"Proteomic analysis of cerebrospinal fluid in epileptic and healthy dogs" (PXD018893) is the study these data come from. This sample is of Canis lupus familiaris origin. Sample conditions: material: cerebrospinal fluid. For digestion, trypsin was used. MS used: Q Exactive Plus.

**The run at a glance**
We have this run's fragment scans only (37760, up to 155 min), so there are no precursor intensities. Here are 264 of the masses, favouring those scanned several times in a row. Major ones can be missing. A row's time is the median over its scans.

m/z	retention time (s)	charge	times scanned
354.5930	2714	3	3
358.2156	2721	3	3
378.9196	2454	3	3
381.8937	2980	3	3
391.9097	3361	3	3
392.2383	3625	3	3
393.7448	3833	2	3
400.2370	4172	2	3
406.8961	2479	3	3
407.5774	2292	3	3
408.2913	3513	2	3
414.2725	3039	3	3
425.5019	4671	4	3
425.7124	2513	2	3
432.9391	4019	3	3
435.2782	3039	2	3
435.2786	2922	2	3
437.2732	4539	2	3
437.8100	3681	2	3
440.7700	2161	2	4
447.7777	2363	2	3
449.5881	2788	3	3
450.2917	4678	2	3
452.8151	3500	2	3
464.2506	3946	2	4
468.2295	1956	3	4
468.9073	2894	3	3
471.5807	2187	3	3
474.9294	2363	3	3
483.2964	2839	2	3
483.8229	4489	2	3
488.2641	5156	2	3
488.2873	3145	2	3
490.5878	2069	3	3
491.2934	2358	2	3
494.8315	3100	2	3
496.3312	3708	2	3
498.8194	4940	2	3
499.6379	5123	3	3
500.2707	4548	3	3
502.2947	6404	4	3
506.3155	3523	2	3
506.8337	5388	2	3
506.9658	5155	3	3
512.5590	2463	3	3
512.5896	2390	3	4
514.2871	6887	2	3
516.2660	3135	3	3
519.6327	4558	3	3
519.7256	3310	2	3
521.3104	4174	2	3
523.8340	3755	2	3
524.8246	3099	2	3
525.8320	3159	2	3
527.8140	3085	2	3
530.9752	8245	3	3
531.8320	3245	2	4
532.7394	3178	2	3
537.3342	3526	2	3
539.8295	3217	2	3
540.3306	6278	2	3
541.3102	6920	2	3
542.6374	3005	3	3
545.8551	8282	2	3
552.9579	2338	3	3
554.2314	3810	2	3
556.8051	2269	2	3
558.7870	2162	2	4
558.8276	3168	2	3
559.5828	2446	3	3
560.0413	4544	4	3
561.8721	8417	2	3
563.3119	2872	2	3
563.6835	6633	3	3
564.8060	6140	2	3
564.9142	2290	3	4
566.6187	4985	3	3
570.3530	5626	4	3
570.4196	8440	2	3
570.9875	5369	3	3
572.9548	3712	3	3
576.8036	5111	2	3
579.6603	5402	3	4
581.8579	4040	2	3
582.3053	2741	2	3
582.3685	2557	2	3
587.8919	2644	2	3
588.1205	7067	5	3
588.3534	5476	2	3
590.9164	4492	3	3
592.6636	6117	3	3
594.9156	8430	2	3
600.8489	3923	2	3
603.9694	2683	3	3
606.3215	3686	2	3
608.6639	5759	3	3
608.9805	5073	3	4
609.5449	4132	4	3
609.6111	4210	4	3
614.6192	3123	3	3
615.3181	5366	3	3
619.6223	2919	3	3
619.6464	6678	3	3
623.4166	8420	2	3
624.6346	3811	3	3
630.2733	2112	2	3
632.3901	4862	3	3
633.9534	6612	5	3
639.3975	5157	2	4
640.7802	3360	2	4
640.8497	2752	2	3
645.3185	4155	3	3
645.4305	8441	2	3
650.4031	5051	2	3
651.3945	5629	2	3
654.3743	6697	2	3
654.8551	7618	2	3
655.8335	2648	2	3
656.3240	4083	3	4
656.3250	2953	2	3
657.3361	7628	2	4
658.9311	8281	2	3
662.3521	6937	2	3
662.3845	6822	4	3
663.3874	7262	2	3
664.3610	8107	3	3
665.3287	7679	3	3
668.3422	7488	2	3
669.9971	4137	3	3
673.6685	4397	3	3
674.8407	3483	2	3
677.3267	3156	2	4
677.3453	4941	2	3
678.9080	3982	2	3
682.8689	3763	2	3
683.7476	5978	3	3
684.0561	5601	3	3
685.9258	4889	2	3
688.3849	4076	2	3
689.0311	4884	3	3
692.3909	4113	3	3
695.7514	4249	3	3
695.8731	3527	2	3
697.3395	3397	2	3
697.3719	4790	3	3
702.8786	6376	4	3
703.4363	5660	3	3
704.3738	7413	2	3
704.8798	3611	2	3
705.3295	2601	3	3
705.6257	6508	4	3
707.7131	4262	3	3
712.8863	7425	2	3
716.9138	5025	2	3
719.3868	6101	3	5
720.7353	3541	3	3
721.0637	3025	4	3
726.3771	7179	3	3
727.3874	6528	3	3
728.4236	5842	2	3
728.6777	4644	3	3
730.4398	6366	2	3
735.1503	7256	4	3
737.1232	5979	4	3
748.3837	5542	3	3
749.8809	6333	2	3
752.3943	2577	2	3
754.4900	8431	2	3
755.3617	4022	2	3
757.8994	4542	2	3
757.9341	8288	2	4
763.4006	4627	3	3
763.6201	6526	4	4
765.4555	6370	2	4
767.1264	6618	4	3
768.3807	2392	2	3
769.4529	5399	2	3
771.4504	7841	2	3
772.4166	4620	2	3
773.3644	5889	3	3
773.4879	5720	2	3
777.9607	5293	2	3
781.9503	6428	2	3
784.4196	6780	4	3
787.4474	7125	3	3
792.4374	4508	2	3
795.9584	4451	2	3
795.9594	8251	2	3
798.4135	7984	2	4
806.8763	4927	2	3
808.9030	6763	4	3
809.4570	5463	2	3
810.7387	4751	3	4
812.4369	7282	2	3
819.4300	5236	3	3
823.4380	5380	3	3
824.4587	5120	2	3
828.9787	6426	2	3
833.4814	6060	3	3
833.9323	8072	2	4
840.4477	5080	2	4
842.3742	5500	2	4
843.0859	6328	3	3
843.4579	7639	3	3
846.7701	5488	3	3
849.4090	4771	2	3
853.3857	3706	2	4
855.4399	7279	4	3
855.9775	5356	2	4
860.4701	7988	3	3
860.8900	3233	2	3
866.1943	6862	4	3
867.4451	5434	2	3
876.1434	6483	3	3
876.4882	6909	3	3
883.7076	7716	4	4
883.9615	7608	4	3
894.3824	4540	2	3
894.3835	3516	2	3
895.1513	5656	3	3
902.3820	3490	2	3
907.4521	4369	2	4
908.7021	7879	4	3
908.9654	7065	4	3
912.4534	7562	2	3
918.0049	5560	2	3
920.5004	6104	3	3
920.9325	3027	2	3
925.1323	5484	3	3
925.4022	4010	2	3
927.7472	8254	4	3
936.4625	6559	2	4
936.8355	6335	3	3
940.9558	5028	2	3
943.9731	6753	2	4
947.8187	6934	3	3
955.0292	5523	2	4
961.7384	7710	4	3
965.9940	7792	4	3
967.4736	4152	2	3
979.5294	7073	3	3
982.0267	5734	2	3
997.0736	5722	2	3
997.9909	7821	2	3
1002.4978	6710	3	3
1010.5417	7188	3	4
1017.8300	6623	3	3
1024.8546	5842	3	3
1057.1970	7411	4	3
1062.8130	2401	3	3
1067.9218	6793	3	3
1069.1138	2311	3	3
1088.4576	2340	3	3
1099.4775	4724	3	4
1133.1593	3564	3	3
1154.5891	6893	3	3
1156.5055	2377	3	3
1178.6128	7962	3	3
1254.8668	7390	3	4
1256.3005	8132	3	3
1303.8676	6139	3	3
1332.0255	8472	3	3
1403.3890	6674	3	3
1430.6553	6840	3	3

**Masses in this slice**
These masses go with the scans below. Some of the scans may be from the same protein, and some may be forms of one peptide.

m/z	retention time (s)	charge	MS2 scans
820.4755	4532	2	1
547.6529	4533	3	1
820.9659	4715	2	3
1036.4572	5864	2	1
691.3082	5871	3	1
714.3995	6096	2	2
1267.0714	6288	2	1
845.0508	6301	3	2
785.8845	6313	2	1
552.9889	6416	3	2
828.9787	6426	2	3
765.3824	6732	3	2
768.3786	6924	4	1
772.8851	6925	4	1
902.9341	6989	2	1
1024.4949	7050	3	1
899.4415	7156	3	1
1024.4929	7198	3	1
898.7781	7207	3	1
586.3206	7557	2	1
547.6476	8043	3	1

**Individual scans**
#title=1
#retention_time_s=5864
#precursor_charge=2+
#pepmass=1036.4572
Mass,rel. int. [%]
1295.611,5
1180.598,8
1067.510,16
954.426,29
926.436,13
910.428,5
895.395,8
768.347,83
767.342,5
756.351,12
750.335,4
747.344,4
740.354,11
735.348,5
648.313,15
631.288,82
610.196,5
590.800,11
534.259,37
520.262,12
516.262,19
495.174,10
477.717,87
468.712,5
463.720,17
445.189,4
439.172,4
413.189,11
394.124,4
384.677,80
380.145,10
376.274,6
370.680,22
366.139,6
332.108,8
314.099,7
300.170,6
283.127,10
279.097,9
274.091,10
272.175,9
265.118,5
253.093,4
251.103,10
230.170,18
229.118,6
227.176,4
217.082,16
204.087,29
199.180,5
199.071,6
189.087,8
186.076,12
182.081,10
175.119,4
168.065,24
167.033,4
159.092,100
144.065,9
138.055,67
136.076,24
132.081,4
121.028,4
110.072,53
Ions assigned:
ion	m/z
immonium H	110.072
immonium Y	136.076
immonium W	159.092
y1	182.081
internal DT-CO	189.087
internal DT-H2O	199.071
internal II-CO	199.180
internal DT	217.082
internal II	227.176
internal ID	229.118
tag ion	230.170
internal DY-CO	251.103
internal DH	253.093
y2-H2O	265.118
internal WI-CO	272.175
internal DY	279.097
y2	283.127
internal WI	300.170
internal DTD-H2O	314.099
internal DTD	332.108
y3-H2O	380.145
internal DYD	394.124
internal DHW	439.172
internal DTDY	495.174
b3	516.262
b7++	534.259
b8++	590.800
b4	631.288
b9++	648.313
a5	740.354
b11-H2O++	747.344
b5-H2O	750.335
b11++	756.351
b5	768.347
b13++	895.395
a6	926.436
b6	954.426
b7	1067.510
b8	1180.598
b9	1295.611
Top candidate: (tmt)-GNDDHWIIDTDYDTY
How sure: 99%
Runners-up: none close
Protein: Plasma retinol-binding protein (RBP4, A0A8P0T552)

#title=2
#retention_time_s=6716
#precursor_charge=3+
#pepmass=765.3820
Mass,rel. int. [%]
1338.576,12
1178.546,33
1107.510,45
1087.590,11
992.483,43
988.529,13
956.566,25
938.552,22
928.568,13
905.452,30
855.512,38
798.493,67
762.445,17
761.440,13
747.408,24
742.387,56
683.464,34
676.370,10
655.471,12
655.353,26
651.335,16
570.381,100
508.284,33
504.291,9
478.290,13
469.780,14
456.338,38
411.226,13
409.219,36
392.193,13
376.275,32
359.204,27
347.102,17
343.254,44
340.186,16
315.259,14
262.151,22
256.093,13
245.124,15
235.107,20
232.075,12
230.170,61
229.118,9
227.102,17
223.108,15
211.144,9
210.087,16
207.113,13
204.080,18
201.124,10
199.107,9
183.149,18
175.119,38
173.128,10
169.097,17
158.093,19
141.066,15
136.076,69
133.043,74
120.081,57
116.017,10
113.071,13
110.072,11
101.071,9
Ions assigned:
ion	m/z
immonium F	120.081
immonium C(cam)	133.043
immonium Y	136.076
y1-NH3	158.093
y1	175.119
internal LD-CO	201.124
internal C(cam)A-CO	204.080
internal SF-CO	207.113
internal LD	229.118
tag ion	230.170
internal C(cam)A	232.075
internal SF	235.107
y2-NH3	245.124
y2	262.151
a1	315.259
b1	343.254
internal C(cam)AD	347.102
y3-NH3	392.193
y3	409.219
b2	456.338
y4	508.284
b3	570.381
y5	655.353
a4	655.471
b4	683.464
y6	742.387
b5	798.493
b6	855.512
y7	905.452
a7	928.568
b7-H2O	938.552
b7	956.566
y8	992.483
y9	1107.510
y10	1178.546
y11	1338.576
Top candidate: (tmt)-LLNLDGTC(cam)ADSYSFVFSR
How sure: 99%
Runners-up: none close
Protein: Plasma retinol-binding protein (RBP4, A0A8P0T552)

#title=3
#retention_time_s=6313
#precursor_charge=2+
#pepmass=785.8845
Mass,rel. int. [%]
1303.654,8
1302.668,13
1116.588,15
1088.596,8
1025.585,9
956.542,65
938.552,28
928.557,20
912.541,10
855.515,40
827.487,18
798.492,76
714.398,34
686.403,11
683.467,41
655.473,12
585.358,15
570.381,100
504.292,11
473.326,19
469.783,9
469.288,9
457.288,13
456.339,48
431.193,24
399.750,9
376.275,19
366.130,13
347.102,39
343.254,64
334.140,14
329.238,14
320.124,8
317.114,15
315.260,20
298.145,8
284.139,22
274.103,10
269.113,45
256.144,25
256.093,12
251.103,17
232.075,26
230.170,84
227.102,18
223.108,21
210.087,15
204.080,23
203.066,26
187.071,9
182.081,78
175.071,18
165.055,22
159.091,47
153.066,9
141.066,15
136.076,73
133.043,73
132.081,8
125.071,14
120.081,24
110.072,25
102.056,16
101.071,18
Compared with scan 2, this peptide measures about 723.37 Da lighter. Shared peaks include that scan's b1, b2, b3, b4, b5 and b6. Moved by the same mass: scan 2's y7 to 182.081 (y1 here), y8 to 269.113 (y2 here).
Ions assigned:
ion	m/z
immonium C(cam)	133.043
immonium Y	136.076
internal DS-CO	175.071
y1	182.081
internal AD	187.071
internal DS	203.066
internal C(cam)A-CO	204.080
tag ion	230.170
internal C(cam)A	232.075
y2-H2O	251.103
internal DGT-H2O	256.093
y2	269.113
internal DGT	274.103
a1	315.260
b1	343.254
internal C(cam)AD	347.102
y3-H2O	366.130
b2	456.339
b3	570.381
a4	655.473
b4	683.467
b5	798.492
b6	855.515
b7-H2O	938.552
a8	1088.596
b8	1116.588
b10	1302.668
Top candidate: (tmt)-LLNLDGTC(cam)ADSY
How sure: 99%
Runners-up: none close
Protein: Plasma retinol-binding protein (RBP4, A0A8P0T552)

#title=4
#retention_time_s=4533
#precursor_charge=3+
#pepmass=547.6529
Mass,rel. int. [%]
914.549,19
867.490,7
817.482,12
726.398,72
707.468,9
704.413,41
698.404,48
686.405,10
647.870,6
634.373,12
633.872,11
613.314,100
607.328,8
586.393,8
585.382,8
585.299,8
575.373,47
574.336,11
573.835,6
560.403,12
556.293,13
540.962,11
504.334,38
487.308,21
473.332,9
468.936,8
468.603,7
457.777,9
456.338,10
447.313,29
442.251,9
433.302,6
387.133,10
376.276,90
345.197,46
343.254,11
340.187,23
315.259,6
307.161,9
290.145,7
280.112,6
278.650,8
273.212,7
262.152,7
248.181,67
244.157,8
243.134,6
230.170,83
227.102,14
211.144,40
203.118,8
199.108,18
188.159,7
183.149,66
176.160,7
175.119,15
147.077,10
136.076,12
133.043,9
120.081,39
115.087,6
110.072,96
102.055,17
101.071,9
Ions assigned:
ion	m/z
immonium Q	101.071
immonium E	102.055
tag ion	230.170
y2-NH3++	244.157
internal PLE	340.187
b1	345.197
y1	376.276
b2	442.251
y6++	457.777
y2-NH3	487.308
y2	504.334
b3	556.293
y3	575.373
b4	613.314
y4-H2O	686.405
a5	698.404
y4	704.413
b5	726.398
y6	914.549
Top candidate: (tmt)-DPNGLPLEAQK(tmt) with an M+1 precursor
How sure: 99%
Runners-up: none close
Protein: Plasma retinol-binding protein (RBP4, A0A8P0T552)

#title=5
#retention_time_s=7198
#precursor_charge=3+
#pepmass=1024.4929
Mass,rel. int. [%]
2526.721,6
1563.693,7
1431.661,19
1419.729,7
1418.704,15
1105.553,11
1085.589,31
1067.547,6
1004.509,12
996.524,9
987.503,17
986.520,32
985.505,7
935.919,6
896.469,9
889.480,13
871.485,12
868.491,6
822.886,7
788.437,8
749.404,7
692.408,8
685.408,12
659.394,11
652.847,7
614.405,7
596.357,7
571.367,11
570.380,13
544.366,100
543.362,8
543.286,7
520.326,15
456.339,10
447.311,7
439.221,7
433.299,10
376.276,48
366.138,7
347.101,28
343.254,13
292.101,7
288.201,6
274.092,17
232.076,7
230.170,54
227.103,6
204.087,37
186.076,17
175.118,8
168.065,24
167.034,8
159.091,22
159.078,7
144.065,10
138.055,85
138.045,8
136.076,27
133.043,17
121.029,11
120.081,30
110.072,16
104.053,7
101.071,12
Ions assigned:
ion	m/z
immonium M	104.053
immonium F	120.081
immonium C(cam)	133.043
internal GT	159.078
immonium W	159.091
tag ion	230.170
internal C(cam)A	232.076
b1	343.254
internal C(cam)AD	347.101
y1	376.276
y2	447.311
b2	456.339
y3	544.366
b3	570.380
y4	659.394
b4	685.408
y5	788.437
b5	871.485
y6	889.480
b6	986.520
y7	1004.509
b7	1085.589
y8	1105.553
b10	1431.661
Top candidate: (tmt)-LLNN(deam)WDVC(cam)ADMVGTFTDTEDPAK(tmt)
How sure: 65%
Runners-up: (tmt)-LLN(deam)NWDVC(cam)ADMVGTFTDTEDPAK(tmt) (30%)
Same sequence; the site is what is uncertain.
Protein: Plasma retinol-binding protein (RBP4, A0A8P0T552)

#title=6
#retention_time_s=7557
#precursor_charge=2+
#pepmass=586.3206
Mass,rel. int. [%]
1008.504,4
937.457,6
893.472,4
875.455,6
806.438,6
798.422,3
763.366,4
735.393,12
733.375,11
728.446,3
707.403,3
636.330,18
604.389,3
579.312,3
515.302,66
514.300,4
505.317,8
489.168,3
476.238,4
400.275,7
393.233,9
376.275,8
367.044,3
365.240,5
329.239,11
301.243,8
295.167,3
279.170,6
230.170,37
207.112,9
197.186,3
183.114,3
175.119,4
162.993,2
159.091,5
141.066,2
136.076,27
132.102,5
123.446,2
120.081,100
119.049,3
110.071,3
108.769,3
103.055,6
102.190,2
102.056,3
Ions assigned:
ion	m/z
immonium F	120.081
y1	132.102
immonium Y	136.076
immonium W	159.091
tag ion	230.170
y2	279.170
a1	365.240
b1	393.233
b2	579.312
b3	636.330
b5	806.438
b6-H2O	875.455
b6	893.472
Top candidate: (tmt)-YWGVASFL
How sure: 99%
Runners-up: none close
Protein: Plasma retinol-binding protein (RBP4, A0A8P0T552)

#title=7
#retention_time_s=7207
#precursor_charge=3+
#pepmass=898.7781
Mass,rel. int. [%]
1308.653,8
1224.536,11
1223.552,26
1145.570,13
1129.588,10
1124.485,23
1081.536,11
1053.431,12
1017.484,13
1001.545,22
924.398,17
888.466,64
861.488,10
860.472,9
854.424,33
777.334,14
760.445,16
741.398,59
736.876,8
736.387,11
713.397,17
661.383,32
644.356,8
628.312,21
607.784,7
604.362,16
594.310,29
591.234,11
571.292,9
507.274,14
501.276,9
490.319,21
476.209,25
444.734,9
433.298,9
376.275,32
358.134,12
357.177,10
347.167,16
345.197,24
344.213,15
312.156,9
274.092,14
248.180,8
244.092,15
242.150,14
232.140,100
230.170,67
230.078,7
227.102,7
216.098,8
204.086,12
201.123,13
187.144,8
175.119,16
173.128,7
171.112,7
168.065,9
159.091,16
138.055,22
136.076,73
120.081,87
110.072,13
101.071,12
Ions assigned:
ion	m/z
immonium Q	101.071
immonium F	120.081
internal GL	171.112
y1	175.119
internal QD-CO	216.098
internal PE	227.102
internal DN	230.078
tag ion	230.170
y2	232.140
internal LQ	242.150
internal QD	244.092
b1	345.197
y3	347.167
internal LQD	357.177
internal QDN	358.134
y4	476.209
b3	571.292
y5	591.234
b4	628.312
a5	713.397
b5	741.398
y7	777.334
a6	860.472
b6	888.466
y8	924.398
b7	1001.545
y10	1124.485
y11	1223.552
Top candidate: (tmt)-DPEGLFLQDNIVAEFSVDEN(deam)GR
How sure: 99%
Runners-up: none close
Protein: Plasma retinol-binding protein (RBP4, A0A8P0T552)

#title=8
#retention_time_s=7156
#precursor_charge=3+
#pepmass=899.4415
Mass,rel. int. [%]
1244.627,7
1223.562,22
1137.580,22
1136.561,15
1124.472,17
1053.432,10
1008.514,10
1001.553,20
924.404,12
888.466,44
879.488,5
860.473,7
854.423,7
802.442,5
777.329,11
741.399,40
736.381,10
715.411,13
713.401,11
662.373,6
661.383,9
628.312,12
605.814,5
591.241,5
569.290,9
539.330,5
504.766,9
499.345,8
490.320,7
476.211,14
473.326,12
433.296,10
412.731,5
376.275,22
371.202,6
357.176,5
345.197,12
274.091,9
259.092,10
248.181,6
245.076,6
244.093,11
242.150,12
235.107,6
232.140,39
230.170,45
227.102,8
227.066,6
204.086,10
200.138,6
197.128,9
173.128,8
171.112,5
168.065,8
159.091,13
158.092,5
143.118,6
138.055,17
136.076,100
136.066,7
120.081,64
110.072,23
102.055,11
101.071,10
Ions assigned:
ion	m/z
immonium Q	101.071
immonium E	102.055
immonium F	120.081
y1-NH3	158.092
tag ion	230.170
y2	232.140
b1	345.197
internal LQD	357.176
y4	476.211
y5	591.241
b4	628.312
a5	713.401
b5	741.399
y7	777.329
a6	860.473
b6	888.466
y8	924.404
b7	1001.553
y9	1053.432
y10	1124.472
y11	1223.562
b9	1244.627
Top candidate: (tmt)-DPEGLFLQDNIVAEFSVDEN(deam)GR with an M+2 precursor
How sure: 70%
Runners-up: something unlisted (30%)
Protein: Plasma retinol-binding protein (RBP4, A0A8P0T552), if the peptide is right

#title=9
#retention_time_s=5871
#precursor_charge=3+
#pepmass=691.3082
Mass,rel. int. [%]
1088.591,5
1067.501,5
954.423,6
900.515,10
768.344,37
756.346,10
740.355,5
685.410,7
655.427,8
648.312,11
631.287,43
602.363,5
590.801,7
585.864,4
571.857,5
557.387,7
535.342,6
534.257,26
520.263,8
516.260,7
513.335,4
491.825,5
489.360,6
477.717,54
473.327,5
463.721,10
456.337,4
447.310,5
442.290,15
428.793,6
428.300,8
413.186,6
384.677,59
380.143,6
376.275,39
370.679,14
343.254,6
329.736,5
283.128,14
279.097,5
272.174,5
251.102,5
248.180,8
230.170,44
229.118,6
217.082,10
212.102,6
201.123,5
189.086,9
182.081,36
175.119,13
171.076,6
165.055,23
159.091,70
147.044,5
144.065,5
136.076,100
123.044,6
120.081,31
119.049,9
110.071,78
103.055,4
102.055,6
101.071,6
Same neutral mass as scan 1, in a different charge state and at about the same time. Recurring here: scan 1's b6, b7, b7++, b8++, b9++, b11++, y1 and y2.
Ions assigned:
ion	m/z
immonium H	110.071
immonium Y	136.076
immonium W	159.091
y1	182.081
internal DT-CO	189.086
internal ID-CO	201.123
internal DT	217.082
internal ID	229.118
tag ion	230.170
internal DY-CO	251.102
internal DY	279.097
y2	283.128
y3-H2O	380.143
b5++	384.677
b6++	477.717
b3	516.260
b7++	534.257
b8++	590.801
b4	631.287
b9++	648.312
a5	740.355
b11++	756.346
b5	768.344
b6	954.423
b7	1067.501
Top candidate: (tmt)-GNDDHWIIDTDYDTY
How sure: 99%
Runners-up: none close
Protein: Plasma retinol-binding protein (RBP4, A0A8P0T552)

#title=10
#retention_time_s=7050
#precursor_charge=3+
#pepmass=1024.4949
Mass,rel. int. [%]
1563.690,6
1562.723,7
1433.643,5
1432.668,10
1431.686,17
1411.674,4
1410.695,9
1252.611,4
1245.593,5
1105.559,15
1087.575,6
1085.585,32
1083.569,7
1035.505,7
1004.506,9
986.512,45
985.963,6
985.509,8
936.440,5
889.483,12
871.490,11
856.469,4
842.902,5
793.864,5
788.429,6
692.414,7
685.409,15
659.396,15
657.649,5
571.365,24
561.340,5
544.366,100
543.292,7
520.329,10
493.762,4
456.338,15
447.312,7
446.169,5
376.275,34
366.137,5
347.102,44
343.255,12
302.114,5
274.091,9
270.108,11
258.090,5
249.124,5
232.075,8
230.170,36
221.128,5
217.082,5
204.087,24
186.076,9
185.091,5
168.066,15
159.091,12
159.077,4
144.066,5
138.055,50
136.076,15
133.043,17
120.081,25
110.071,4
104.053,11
Ions assigned:
ion	m/z
immonium M	104.053
immonium F	120.081
immonium C(cam)	133.043
internal GT	159.077
immonium W	159.091
internal TD	217.082
internal TF-CO	221.128
tag ion	230.170
internal C(cam)A	232.075
internal TF	249.124
internal WD	302.114
b1	343.255
internal C(cam)AD	347.102
y1	376.275
internal DVC(cam)A	446.169
y2	447.312
b2	456.338
y3	544.366
b3	571.365
y4	659.396
b4	685.409
y5	788.429
b5	871.490
y6	889.483
b6	986.512
y7	1004.506
b7	1085.585
y8	1105.559
y9	1252.611
y11	1410.695
b10	1431.686
b11	1562.723
Top candidate: (tmt)-LLN(deam)NWDVC(cam)ADMVGTFTDTEDPAK(tmt)
How sure: 98%
Runners-up: none close
Protein: Plasma retinol-binding protein (RBP4, A0A8P0T552)

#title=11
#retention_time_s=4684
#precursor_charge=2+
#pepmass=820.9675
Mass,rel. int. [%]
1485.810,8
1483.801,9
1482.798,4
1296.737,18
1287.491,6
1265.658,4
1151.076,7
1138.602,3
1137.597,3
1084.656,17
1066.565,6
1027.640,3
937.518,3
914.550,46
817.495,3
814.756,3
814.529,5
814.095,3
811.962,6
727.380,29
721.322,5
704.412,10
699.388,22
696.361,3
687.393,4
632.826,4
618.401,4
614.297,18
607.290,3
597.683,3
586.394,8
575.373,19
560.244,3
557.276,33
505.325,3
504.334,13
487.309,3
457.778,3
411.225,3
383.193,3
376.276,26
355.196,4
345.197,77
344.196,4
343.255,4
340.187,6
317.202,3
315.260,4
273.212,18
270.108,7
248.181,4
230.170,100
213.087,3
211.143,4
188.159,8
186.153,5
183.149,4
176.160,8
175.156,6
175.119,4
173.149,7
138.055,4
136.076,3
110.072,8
Ions assigned:
ion	m/z
internal LP-CO	183.149
internal LP	211.143
internal PN(deam)	213.087
tag ion	230.170
internal PN(deam)G	270.108
a1	317.202
internal PLE	340.187
b1	345.197
y1	376.276
internal PN(deam)GL	383.193
internal PLEA	411.225
y6++	457.778
y2-NH3	487.309
y2	504.334
b3	557.276
y3	575.373
b4	614.297
y4-NH3	687.393
a5	699.388
y4	704.412
b5	727.380
parent-H2O++	811.962
y5	817.495
y6	914.550
b7	937.518
y7	1027.640
b8	1066.565
y8	1084.656
b9	1137.597
b9 13C	1138.602
b10	1265.658
y10	1296.737
Top candidate: (tmt)-DPN(deam)GLPLEAQK(tmt)
How sure: 98%
Runners-up: none close
Protein: Plasma retinol-binding protein (RBP4, A0A8P0T552)

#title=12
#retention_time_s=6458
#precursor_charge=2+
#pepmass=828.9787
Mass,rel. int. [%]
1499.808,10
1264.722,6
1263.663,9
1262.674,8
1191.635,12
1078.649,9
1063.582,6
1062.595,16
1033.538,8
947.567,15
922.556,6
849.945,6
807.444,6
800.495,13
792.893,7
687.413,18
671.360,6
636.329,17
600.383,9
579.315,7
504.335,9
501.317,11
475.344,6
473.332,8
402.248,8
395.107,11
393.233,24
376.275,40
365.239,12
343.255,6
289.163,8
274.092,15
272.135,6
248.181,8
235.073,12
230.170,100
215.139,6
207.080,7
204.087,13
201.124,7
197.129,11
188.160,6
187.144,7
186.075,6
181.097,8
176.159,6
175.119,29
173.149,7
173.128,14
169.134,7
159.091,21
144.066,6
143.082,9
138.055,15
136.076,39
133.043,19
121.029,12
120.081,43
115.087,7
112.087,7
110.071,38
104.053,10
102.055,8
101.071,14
Compared with scan 6, the neutral mass is about 485.32 Da heavier. Shared peaks include that scan's b1, b2 and b3.
Ions assigned:
ion	m/z
immonium Q	101.071
immonium F	120.081
immonium Y	136.076
immonium W	159.091
tag ion	230.170
a1	365.239
y1	376.275
b1	393.233
y2	504.335
b2	579.315
y3-NH3	600.383
b3	636.329
y6	922.556
y8	1078.649
b9-H2O	1263.663
y9	1264.722
Top candidate: (tmt)-YWGVASFLQK(tmt)
How sure: 99%
Runners-up: none close
Protein: Plasma retinol-binding protein (RBP4, A0A8P0T552)

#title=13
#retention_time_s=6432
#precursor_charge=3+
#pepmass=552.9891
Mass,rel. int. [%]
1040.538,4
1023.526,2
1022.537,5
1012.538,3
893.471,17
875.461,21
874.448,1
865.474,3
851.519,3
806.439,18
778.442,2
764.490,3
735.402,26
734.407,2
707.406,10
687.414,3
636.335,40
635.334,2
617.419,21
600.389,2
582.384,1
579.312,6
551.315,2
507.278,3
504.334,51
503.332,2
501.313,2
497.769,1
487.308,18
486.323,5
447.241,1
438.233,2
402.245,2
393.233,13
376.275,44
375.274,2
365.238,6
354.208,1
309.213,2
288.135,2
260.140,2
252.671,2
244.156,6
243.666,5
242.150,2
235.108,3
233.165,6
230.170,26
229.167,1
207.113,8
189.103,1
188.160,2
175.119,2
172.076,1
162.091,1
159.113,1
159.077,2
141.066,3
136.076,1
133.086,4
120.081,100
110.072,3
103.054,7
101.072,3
Same neutral mass as scan 12, at another charge and at about the same time. The peaks in common include that scan's b1, b2, b3, y1 and y2.
Ions assigned:
ion	m/z
immonium Q	101.072
immonium F	120.081
immonium Y	136.076
internal AS-H2O	141.066
internal AS	159.077
internal SF-CO	207.113
tag ion	230.170
internal SF	235.108
internal LQ	242.150
y2-NH3++	244.156
y2++	252.671
y3++	309.213
a1	365.238
y1	376.275
b1	393.233
y2-H2O	486.323
y2-NH3	487.308
y2	504.334
a2	551.315
b2	579.312
y3-NH3	600.389
y3	617.419
b3	636.335
a4	707.406
b4	735.402
y4	764.490
a5	778.442
b5	806.439
y5	851.519
a6	865.474
b6-H2O	875.461
b6	893.471
b7-H2O	1022.537
b7	1040.538
Top candidate: (tmt)-YWGVASFLQK(tmt)
How sure: 99%
Runners-up: none close
Protein: Plasma retinol-binding protein (RBP4, A0A8P0T552)

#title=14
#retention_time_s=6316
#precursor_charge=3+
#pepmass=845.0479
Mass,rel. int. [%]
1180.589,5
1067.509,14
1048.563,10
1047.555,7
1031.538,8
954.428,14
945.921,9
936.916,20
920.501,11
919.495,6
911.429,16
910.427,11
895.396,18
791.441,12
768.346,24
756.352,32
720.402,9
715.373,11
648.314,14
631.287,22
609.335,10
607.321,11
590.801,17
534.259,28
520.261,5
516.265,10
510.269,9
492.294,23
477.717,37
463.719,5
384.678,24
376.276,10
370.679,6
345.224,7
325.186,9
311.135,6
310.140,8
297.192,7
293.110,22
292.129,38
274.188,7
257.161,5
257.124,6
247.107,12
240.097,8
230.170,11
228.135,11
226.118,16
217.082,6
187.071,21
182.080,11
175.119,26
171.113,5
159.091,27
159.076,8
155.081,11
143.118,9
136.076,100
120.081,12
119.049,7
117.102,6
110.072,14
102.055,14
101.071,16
Relative to scan 9, the neutral mass is about 461.22 Da heavier. Shared peaks include scan 9's b6, b6++, b7, b7++, b8++, b9++, b11++ and y1.
Ions assigned:
ion	m/z
immonium Q	101.071
immonium H	110.072
immonium Y	136.076
internal AV-CO	143.118
immonium W	159.091
internal AV	171.113
y1	182.080
internal DT	217.082
internal VQ	228.135
tag ion	230.170
y2-H2O	292.129
y2-NH3	293.110
y2	310.140
b5++	384.678
b6++	477.717
b3	516.265
b7++	534.259
b8++	590.801
b4	631.287
b9++	648.314
b11++	756.352
b5	768.346
b13++	895.396
b14-H2O++	936.916
b14++	945.921
b6	954.428
b7	1067.509
b8	1180.589
Top candidate: (tmt)-GNDDHWIIDTDYDTYAVQY
How sure: 99%
Runners-up: none close
Protein: Plasma retinol-binding protein (RBP4, A0A8P0T552)

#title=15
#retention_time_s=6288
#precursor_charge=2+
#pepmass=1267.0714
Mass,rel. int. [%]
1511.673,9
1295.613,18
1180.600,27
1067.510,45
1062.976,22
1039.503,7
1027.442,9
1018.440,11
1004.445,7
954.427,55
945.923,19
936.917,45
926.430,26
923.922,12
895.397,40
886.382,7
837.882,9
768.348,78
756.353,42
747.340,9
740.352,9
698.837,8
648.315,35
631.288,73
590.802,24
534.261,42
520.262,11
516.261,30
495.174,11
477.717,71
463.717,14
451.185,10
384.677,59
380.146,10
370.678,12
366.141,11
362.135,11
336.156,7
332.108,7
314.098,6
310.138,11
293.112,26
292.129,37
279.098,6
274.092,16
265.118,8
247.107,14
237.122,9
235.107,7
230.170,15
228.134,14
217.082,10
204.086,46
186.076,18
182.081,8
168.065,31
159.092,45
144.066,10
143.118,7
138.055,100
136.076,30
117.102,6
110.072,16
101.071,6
The same neutral mass as scan 14, at another charge and at about the same time. Recurring here: scan 14's b7, b8, b9++, b11++, b13++, b14++, y1 and y2.
Ions assigned:
ion	m/z
immonium Q	101.071
immonium H	110.072
immonium Y	136.076
immonium W	159.092
y1	182.081
internal DT	217.082
internal VQ	228.134
tag ion	230.170
internal YA	235.107
internal TY-CO	237.122
internal TY-H2O	247.107
internal TY	265.118
internal DY	279.098
y2-H2O	292.129
y2-NH3	293.112
y2	310.138
internal DTD-H2O	314.098
internal DTD	332.108
internal TYA	336.156
internal TDY-H2O	362.135
internal TDY	380.146
internal DTYA	451.185
internal DTDY	495.174
b3	516.261
b4	631.288
b9++	648.315
b10++	698.837
a5	740.352
b11-H2O++	747.340
b11++	756.353
b5	768.348
b12++	837.882
b13-H2O++	886.382
b13++	895.397
a6	926.430
b14-H2O++	936.917
b14++	945.923
b6	954.427
y8-H2O	1004.445
b15-H2O++	1018.440
b15++	1027.442
b16++	1062.976
b7	1067.510
b8	1180.600
b9	1295.613
Top candidate: (tmt)-GNDDHWIIDTDYDTYAVQY
How sure: 99%
Runners-up: none close
Protein: Plasma retinol-binding protein (RBP4, A0A8P0T552)

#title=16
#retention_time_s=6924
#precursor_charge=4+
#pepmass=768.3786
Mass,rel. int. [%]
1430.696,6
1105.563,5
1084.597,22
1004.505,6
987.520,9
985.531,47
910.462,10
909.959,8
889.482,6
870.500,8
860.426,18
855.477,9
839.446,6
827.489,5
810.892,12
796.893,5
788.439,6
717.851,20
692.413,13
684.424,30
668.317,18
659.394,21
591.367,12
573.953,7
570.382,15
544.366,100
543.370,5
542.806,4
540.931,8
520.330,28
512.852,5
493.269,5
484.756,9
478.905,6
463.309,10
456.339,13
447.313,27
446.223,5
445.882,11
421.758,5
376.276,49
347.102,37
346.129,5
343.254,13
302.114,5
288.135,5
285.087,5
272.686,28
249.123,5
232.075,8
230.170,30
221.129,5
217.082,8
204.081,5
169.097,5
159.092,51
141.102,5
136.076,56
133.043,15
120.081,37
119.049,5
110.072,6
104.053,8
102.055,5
Against scan 10, this peptide measures about 0.98 Da lighter. The peaks in common include scan 10's y1, y2, y3, y4, y5, y6, y7 and y8. Shifted by that mass: scan 10's b3 to 570.382, b4 to 684.424, b5 to 870.500, b6 to 985.531, b7 to 1084.597.
Ions assigned:
ion	m/z
immonium E	102.055
immonium M	104.053
immonium F	120.081
immonium C(cam)	133.043
internal PA-CO	141.102
immonium W	159.092
internal PA	169.097
internal C(cam)A-CO	204.081
internal TD	217.082
internal TF-CO	221.129
tag ion	230.170
internal C(cam)A	232.075
internal TF	249.123
y3++	272.686
internal MVG	288.135
internal WD	302.114
b1	343.254
internal C(cam)AD	347.102
y1	376.276
y2	447.313
b2	456.339
y3	544.366
b3	570.382
y4	659.394
b4	684.424
y5	788.439
b5	870.500
y6	889.482
b6	985.531
y7	1004.505
b7	1084.597
y8	1105.563
b10	1430.696
Top candidate: (tmt)-LLNNWDVC(cam)ADMVGTFTDTEDPAK(tmt)
How sure: 99%
Runners-up: none close
Protein: Plasma retinol-binding protein (RBP4, A0A8P0T552)

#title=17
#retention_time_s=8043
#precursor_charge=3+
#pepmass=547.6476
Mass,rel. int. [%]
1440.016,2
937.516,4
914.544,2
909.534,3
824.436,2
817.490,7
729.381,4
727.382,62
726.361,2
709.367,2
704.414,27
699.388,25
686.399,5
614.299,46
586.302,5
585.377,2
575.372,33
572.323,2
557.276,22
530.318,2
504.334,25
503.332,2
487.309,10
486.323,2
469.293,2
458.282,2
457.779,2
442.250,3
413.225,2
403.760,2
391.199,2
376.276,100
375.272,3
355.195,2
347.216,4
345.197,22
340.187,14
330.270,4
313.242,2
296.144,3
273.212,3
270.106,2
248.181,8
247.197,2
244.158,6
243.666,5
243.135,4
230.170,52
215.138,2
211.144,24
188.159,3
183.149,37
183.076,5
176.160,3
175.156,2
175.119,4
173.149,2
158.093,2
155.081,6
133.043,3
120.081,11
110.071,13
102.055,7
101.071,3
The same neutral mass as scan 11, at another charge, but 56 min later. Shared peaks include that scan's b7, y1, y2, y3, y4, y5, y6 and y6++.
Ions assigned:
ion	m/z
immonium Q	101.071
immonium E	102.055
internal LP-CO	183.149
internal LP	211.144
internal LE-CO	215.138
tag ion	230.170
internal LE	243.135
y2-NH3++	244.158
internal PN(deam)G	270.106
internal PLE	340.187
b1	345.197
y1	376.276
b2	442.250
y6++	457.779
y6++ 13C	458.282
y2-H2O	486.323
y2-NH3	487.309
y2	504.334
b3	557.276
y3	575.372
a4	586.302
b4	614.299
y4-H2O	686.399
a5	699.388
y4	704.414
b5-H2O	709.367
b5	727.382
y5	817.490
b6	824.436
y6	914.544
b7	937.516
Top candidate: (tmt)-DPN(deam)GLPLEAQK(tmt)
How sure: 99%
Runners-up: none close
Protein: Plasma retinol-binding protein (RBP4, A0A8P0T552)

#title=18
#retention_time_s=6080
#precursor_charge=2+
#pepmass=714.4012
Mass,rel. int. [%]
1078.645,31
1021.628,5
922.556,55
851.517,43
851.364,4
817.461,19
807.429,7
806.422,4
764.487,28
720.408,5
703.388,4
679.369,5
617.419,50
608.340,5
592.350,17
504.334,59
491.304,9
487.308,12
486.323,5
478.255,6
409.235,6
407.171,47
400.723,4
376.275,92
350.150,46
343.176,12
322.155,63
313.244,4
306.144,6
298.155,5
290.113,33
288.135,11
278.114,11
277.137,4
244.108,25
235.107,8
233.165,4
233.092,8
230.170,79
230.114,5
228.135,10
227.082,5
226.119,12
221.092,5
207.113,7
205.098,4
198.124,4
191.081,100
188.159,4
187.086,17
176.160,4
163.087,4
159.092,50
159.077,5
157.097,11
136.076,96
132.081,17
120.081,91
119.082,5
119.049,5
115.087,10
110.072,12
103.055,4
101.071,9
Against scan 12, the neutral mass is about 229.15 Da lighter. Recurring here: scan 12's y1, y2, y6 and y8. Moved by the same mass: scan 12's b2 to 350.150, b3 to 407.171.
Ions assigned:
ion	m/z
immonium Q	101.071
immonium F	120.081
immonium Y	136.076
internal GV	157.097
internal AS	159.077
immonium W	159.092
internal SF-CO	207.113
internal GVA	228.135
tag ion	230.170
internal SF	235.107
internal WG	244.108
internal ASF-H2O	288.135
internal ASF	306.144
a2	322.155
internal WGV	343.176
b2	350.150
y1	376.275
b3	407.171
y2-H2O	486.323
y2-NH3	487.308
y2	504.334
y3	617.419
y4	764.487
y5	851.517
y6	922.556
y7	1021.628
y8	1078.645
Top candidate: YWGVASFLQK(tmt)
How sure: 99%
Runners-up: none close
Protein: Plasma retinol-binding protein (RBP4, A0A8P0T552)

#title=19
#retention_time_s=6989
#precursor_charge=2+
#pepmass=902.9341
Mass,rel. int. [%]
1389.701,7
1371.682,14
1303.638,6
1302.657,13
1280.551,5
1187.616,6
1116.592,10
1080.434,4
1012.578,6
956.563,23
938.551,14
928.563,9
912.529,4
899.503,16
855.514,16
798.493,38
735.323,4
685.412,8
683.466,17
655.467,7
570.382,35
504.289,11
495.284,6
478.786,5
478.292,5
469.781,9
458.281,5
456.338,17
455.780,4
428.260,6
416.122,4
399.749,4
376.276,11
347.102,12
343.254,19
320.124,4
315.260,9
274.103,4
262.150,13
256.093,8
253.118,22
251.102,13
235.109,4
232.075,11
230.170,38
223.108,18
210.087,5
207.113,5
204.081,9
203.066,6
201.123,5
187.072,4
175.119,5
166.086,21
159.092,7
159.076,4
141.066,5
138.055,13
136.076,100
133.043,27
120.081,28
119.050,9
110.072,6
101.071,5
Against scan 3, this peptide measures about 234.10 Da heavier. Recurring here: scan 3's b1, b2, b3, b4, b5, b6, b8 and b10.
Ions assigned:
ion	m/z
immonium F	120.081
immonium C(cam)	133.043
immonium Y	136.076
internal GT-H2O	141.066
internal GT	159.076
y1	166.086
internal AD	187.072
internal DS	203.066
internal C(cam)A-CO	204.081
internal SY-CO	223.108
tag ion	230.170
internal C(cam)A	232.075
y2-H2O	235.109
internal SY	251.102
y2	253.118
internal DGT-H2O	256.093
internal DGT	274.103
a1	315.260
b1	343.254
internal C(cam)AD	347.102
b2	456.338
b3	570.382
a4	655.467
b4	683.466
b5	798.493
b6	855.514
a7	928.563
b7-H2O	938.551
b7	956.563
b8	1116.592
b10	1302.657
b11-H2O	1371.682
b11	1389.701
Top candidate: (tmt)-LLNLDGTC(cam)ADSYSF
How sure: 99%
Runners-up: none close
Protein: Plasma retinol-binding protein (RBP4, A0A8P0T552)

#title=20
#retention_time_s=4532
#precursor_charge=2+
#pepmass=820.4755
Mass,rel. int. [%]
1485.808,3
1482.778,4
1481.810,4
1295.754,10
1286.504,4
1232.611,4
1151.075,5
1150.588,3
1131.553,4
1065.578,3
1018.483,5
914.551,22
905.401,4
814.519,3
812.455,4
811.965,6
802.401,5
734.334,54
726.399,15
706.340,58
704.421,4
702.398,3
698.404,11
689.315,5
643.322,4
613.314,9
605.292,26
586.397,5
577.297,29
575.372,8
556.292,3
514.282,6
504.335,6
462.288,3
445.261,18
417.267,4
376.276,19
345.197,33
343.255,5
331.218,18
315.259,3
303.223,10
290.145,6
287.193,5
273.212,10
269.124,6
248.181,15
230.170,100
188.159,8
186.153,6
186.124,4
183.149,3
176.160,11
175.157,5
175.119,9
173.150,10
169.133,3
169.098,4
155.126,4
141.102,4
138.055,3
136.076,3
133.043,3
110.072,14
Compared with scan 11, the neutral mass is about 0.98 Da lighter. Shared peaks include scan 11's b1, y1, y2, y3, y4 and y6. Shifted by that mass: that scan's b3 to 556.292, b4 to 613.314, b5 to 726.399, b8 to 1065.578, y10 to 1295.754.
Ions assigned:
ion	m/z
tag ion	230.170
b1	345.197
y1	376.276
y2	504.335
b3	556.292
y3	575.372
b4	613.314
a5	698.404
y4	704.421
b5	726.399
parent-NH3++	811.965
y6	914.551
b8	1065.578
y10	1295.754
Top candidate: (tmt)-DPNGLPLEAQK(tmt)
How sure: 99%
Runners-up: none close
Protein: Plasma retinol-binding protein (RBP4, A0A8P0T552)

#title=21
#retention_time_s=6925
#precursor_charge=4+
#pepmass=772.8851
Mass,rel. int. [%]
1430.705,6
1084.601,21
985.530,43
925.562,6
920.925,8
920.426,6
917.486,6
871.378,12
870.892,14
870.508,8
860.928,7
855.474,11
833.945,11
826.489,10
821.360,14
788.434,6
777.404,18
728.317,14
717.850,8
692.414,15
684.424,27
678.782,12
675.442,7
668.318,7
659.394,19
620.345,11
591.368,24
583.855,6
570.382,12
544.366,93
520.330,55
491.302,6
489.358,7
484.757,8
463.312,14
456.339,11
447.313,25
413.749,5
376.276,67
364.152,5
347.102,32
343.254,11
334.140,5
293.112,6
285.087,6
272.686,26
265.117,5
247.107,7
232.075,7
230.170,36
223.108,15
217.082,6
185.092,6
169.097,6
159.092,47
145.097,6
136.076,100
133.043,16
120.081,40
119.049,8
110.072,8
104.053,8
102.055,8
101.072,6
Ions assigned:
ion	m/z
immonium E	102.055
immonium M	104.053
immonium F	120.081
immonium C(cam)	133.043
immonium W	159.092
internal PA	169.097
internal TD	217.082
tag ion	230.170
internal C(cam)A	232.075
y3++	272.686
b1	343.254
internal C(cam)AD	347.102
internal FTD	364.152
y1	376.276
y2	447.313
b2	456.339
y3	544.366
b3	570.382
y4	659.394
b4	684.424
y5	788.434
b5	870.508
b6	985.530
b7	1084.601
b10	1430.705
Top candidate: (tmt)-LLNNWDVC(cam)ADM(ox)VGTFTDTEDPAK(tmt) with an M+2 precursor
How sure: 90%
Runners-up: none close
Protein: Plasma retinol-binding protein (RBP4, A0A8P0T552)

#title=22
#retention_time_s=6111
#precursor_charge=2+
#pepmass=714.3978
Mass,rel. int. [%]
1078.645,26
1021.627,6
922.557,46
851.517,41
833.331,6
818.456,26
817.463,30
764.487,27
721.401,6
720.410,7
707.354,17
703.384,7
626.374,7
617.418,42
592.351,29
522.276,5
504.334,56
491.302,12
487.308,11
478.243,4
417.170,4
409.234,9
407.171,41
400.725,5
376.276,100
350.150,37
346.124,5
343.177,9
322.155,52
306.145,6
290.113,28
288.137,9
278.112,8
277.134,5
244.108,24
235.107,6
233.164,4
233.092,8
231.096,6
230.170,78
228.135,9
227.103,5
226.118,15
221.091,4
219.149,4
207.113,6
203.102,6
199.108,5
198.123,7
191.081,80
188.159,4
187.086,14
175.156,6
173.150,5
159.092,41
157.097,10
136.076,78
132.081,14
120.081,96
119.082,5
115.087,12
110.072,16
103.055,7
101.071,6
Same precursor as scan 18. Recurring here: scan 18's y1, y2, y3, y4, y5, y6, y7 and y8.
Ions assigned:
ion	m/z
immonium Q	101.071
immonium F	120.081
immonium Y	136.076
internal GV	157.097
immonium W	159.092
internal SF-CO	207.113
internal GVA	228.135
tag ion	230.170
internal SF	235.107
internal WG	244.108
internal ASF	306.145
a2	322.155
internal WGV	343.177
b2	350.150
y1	376.276
b3	407.171
y2-NH3	487.308
y2	504.334
y3	617.418
y4	764.487
y5	851.517
y6	922.557
y7	1021.627
y8	1078.645
Top candidate: YWGVASFLQK(tmt)
How sure: 99%
Runners-up: none close
Protein: Plasma retinol-binding protein (RBP4, A0A8P0T552)

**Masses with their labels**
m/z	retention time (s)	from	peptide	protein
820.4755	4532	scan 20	(tmt)-DPNGLPLEAQK(tmt)	RBP4
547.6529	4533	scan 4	(tmt)-DPNGLPLEAQK(tmt) with an M+1 precursor	RBP4
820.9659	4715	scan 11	(tmt)-DPN(deam)GLPLEAQK(tmt)	RBP4
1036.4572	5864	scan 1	(tmt)-GNDDHWIIDTDYDTY	RBP4
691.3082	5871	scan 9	(tmt)-GNDDHWIIDTDYDTY	RBP4
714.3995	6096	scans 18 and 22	YWGVASFLQK(tmt)	RBP4
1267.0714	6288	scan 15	(tmt)-GNDDHWIIDTDYDTYAVQY	RBP4
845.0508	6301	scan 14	(tmt)-GNDDHWIIDTDYDTYAVQY	RBP4
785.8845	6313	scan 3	(tmt)-LLNLDGTC(cam)ADSY	RBP4
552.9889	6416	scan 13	(tmt)-YWGVASFLQK(tmt)	RBP4
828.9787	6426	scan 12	(tmt)-YWGVASFLQK(tmt)	RBP4
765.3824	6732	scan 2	(tmt)-LLNLDGTC(cam)ADSYSFVFSR	RBP4
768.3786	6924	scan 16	(tmt)-LLNNWDVC(cam)ADMVGTFTDTEDPAK(tmt)	RBP4
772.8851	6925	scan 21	(tmt)-LLNNWDVC(cam)ADM(ox)VGTFTDTEDPAK(tmt) with an M+2 precursor	RBP4
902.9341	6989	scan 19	(tmt)-LLNLDGTC(cam)ADSYSF	RBP4
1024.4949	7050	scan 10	(tmt)-LLN(deam)NWDVC(cam)ADMVGTFTDTEDPAK(tmt)	RBP4
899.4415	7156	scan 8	(tmt)-DPEGLFLQDNIVAEFSVDEN(deam)GR with an M+2 precursor (uncertain)	RBP4, if the peptide is right
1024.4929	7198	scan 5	(tmt)-LLNN(deam)WDVC(cam)ADMVGTFTDTEDPAK(tmt) (site uncertain)	RBP4
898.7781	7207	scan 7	(tmt)-DPEGLFLQDNIVAEFSVDEN(deam)GR	RBP4
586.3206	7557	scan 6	(tmt)-YWGVASFL	RBP4
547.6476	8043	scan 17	(tmt)-DPN(deam)GLPLEAQK(tmt)	RBP4

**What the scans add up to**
- Scans 1, 2, 3, 4, 5, 6, 7, 9, 10, 11, 12, 13, 14, 15, 16, 17, 18, 19, 20, 21 and 22: 10 peptides of Plasma retinol-binding protein (RBP4, A0A8P0T552). These scans cover residues 166-187, 198-220, 225-253 and 257-285 of its 318 residues. Scan 8 may belong here too.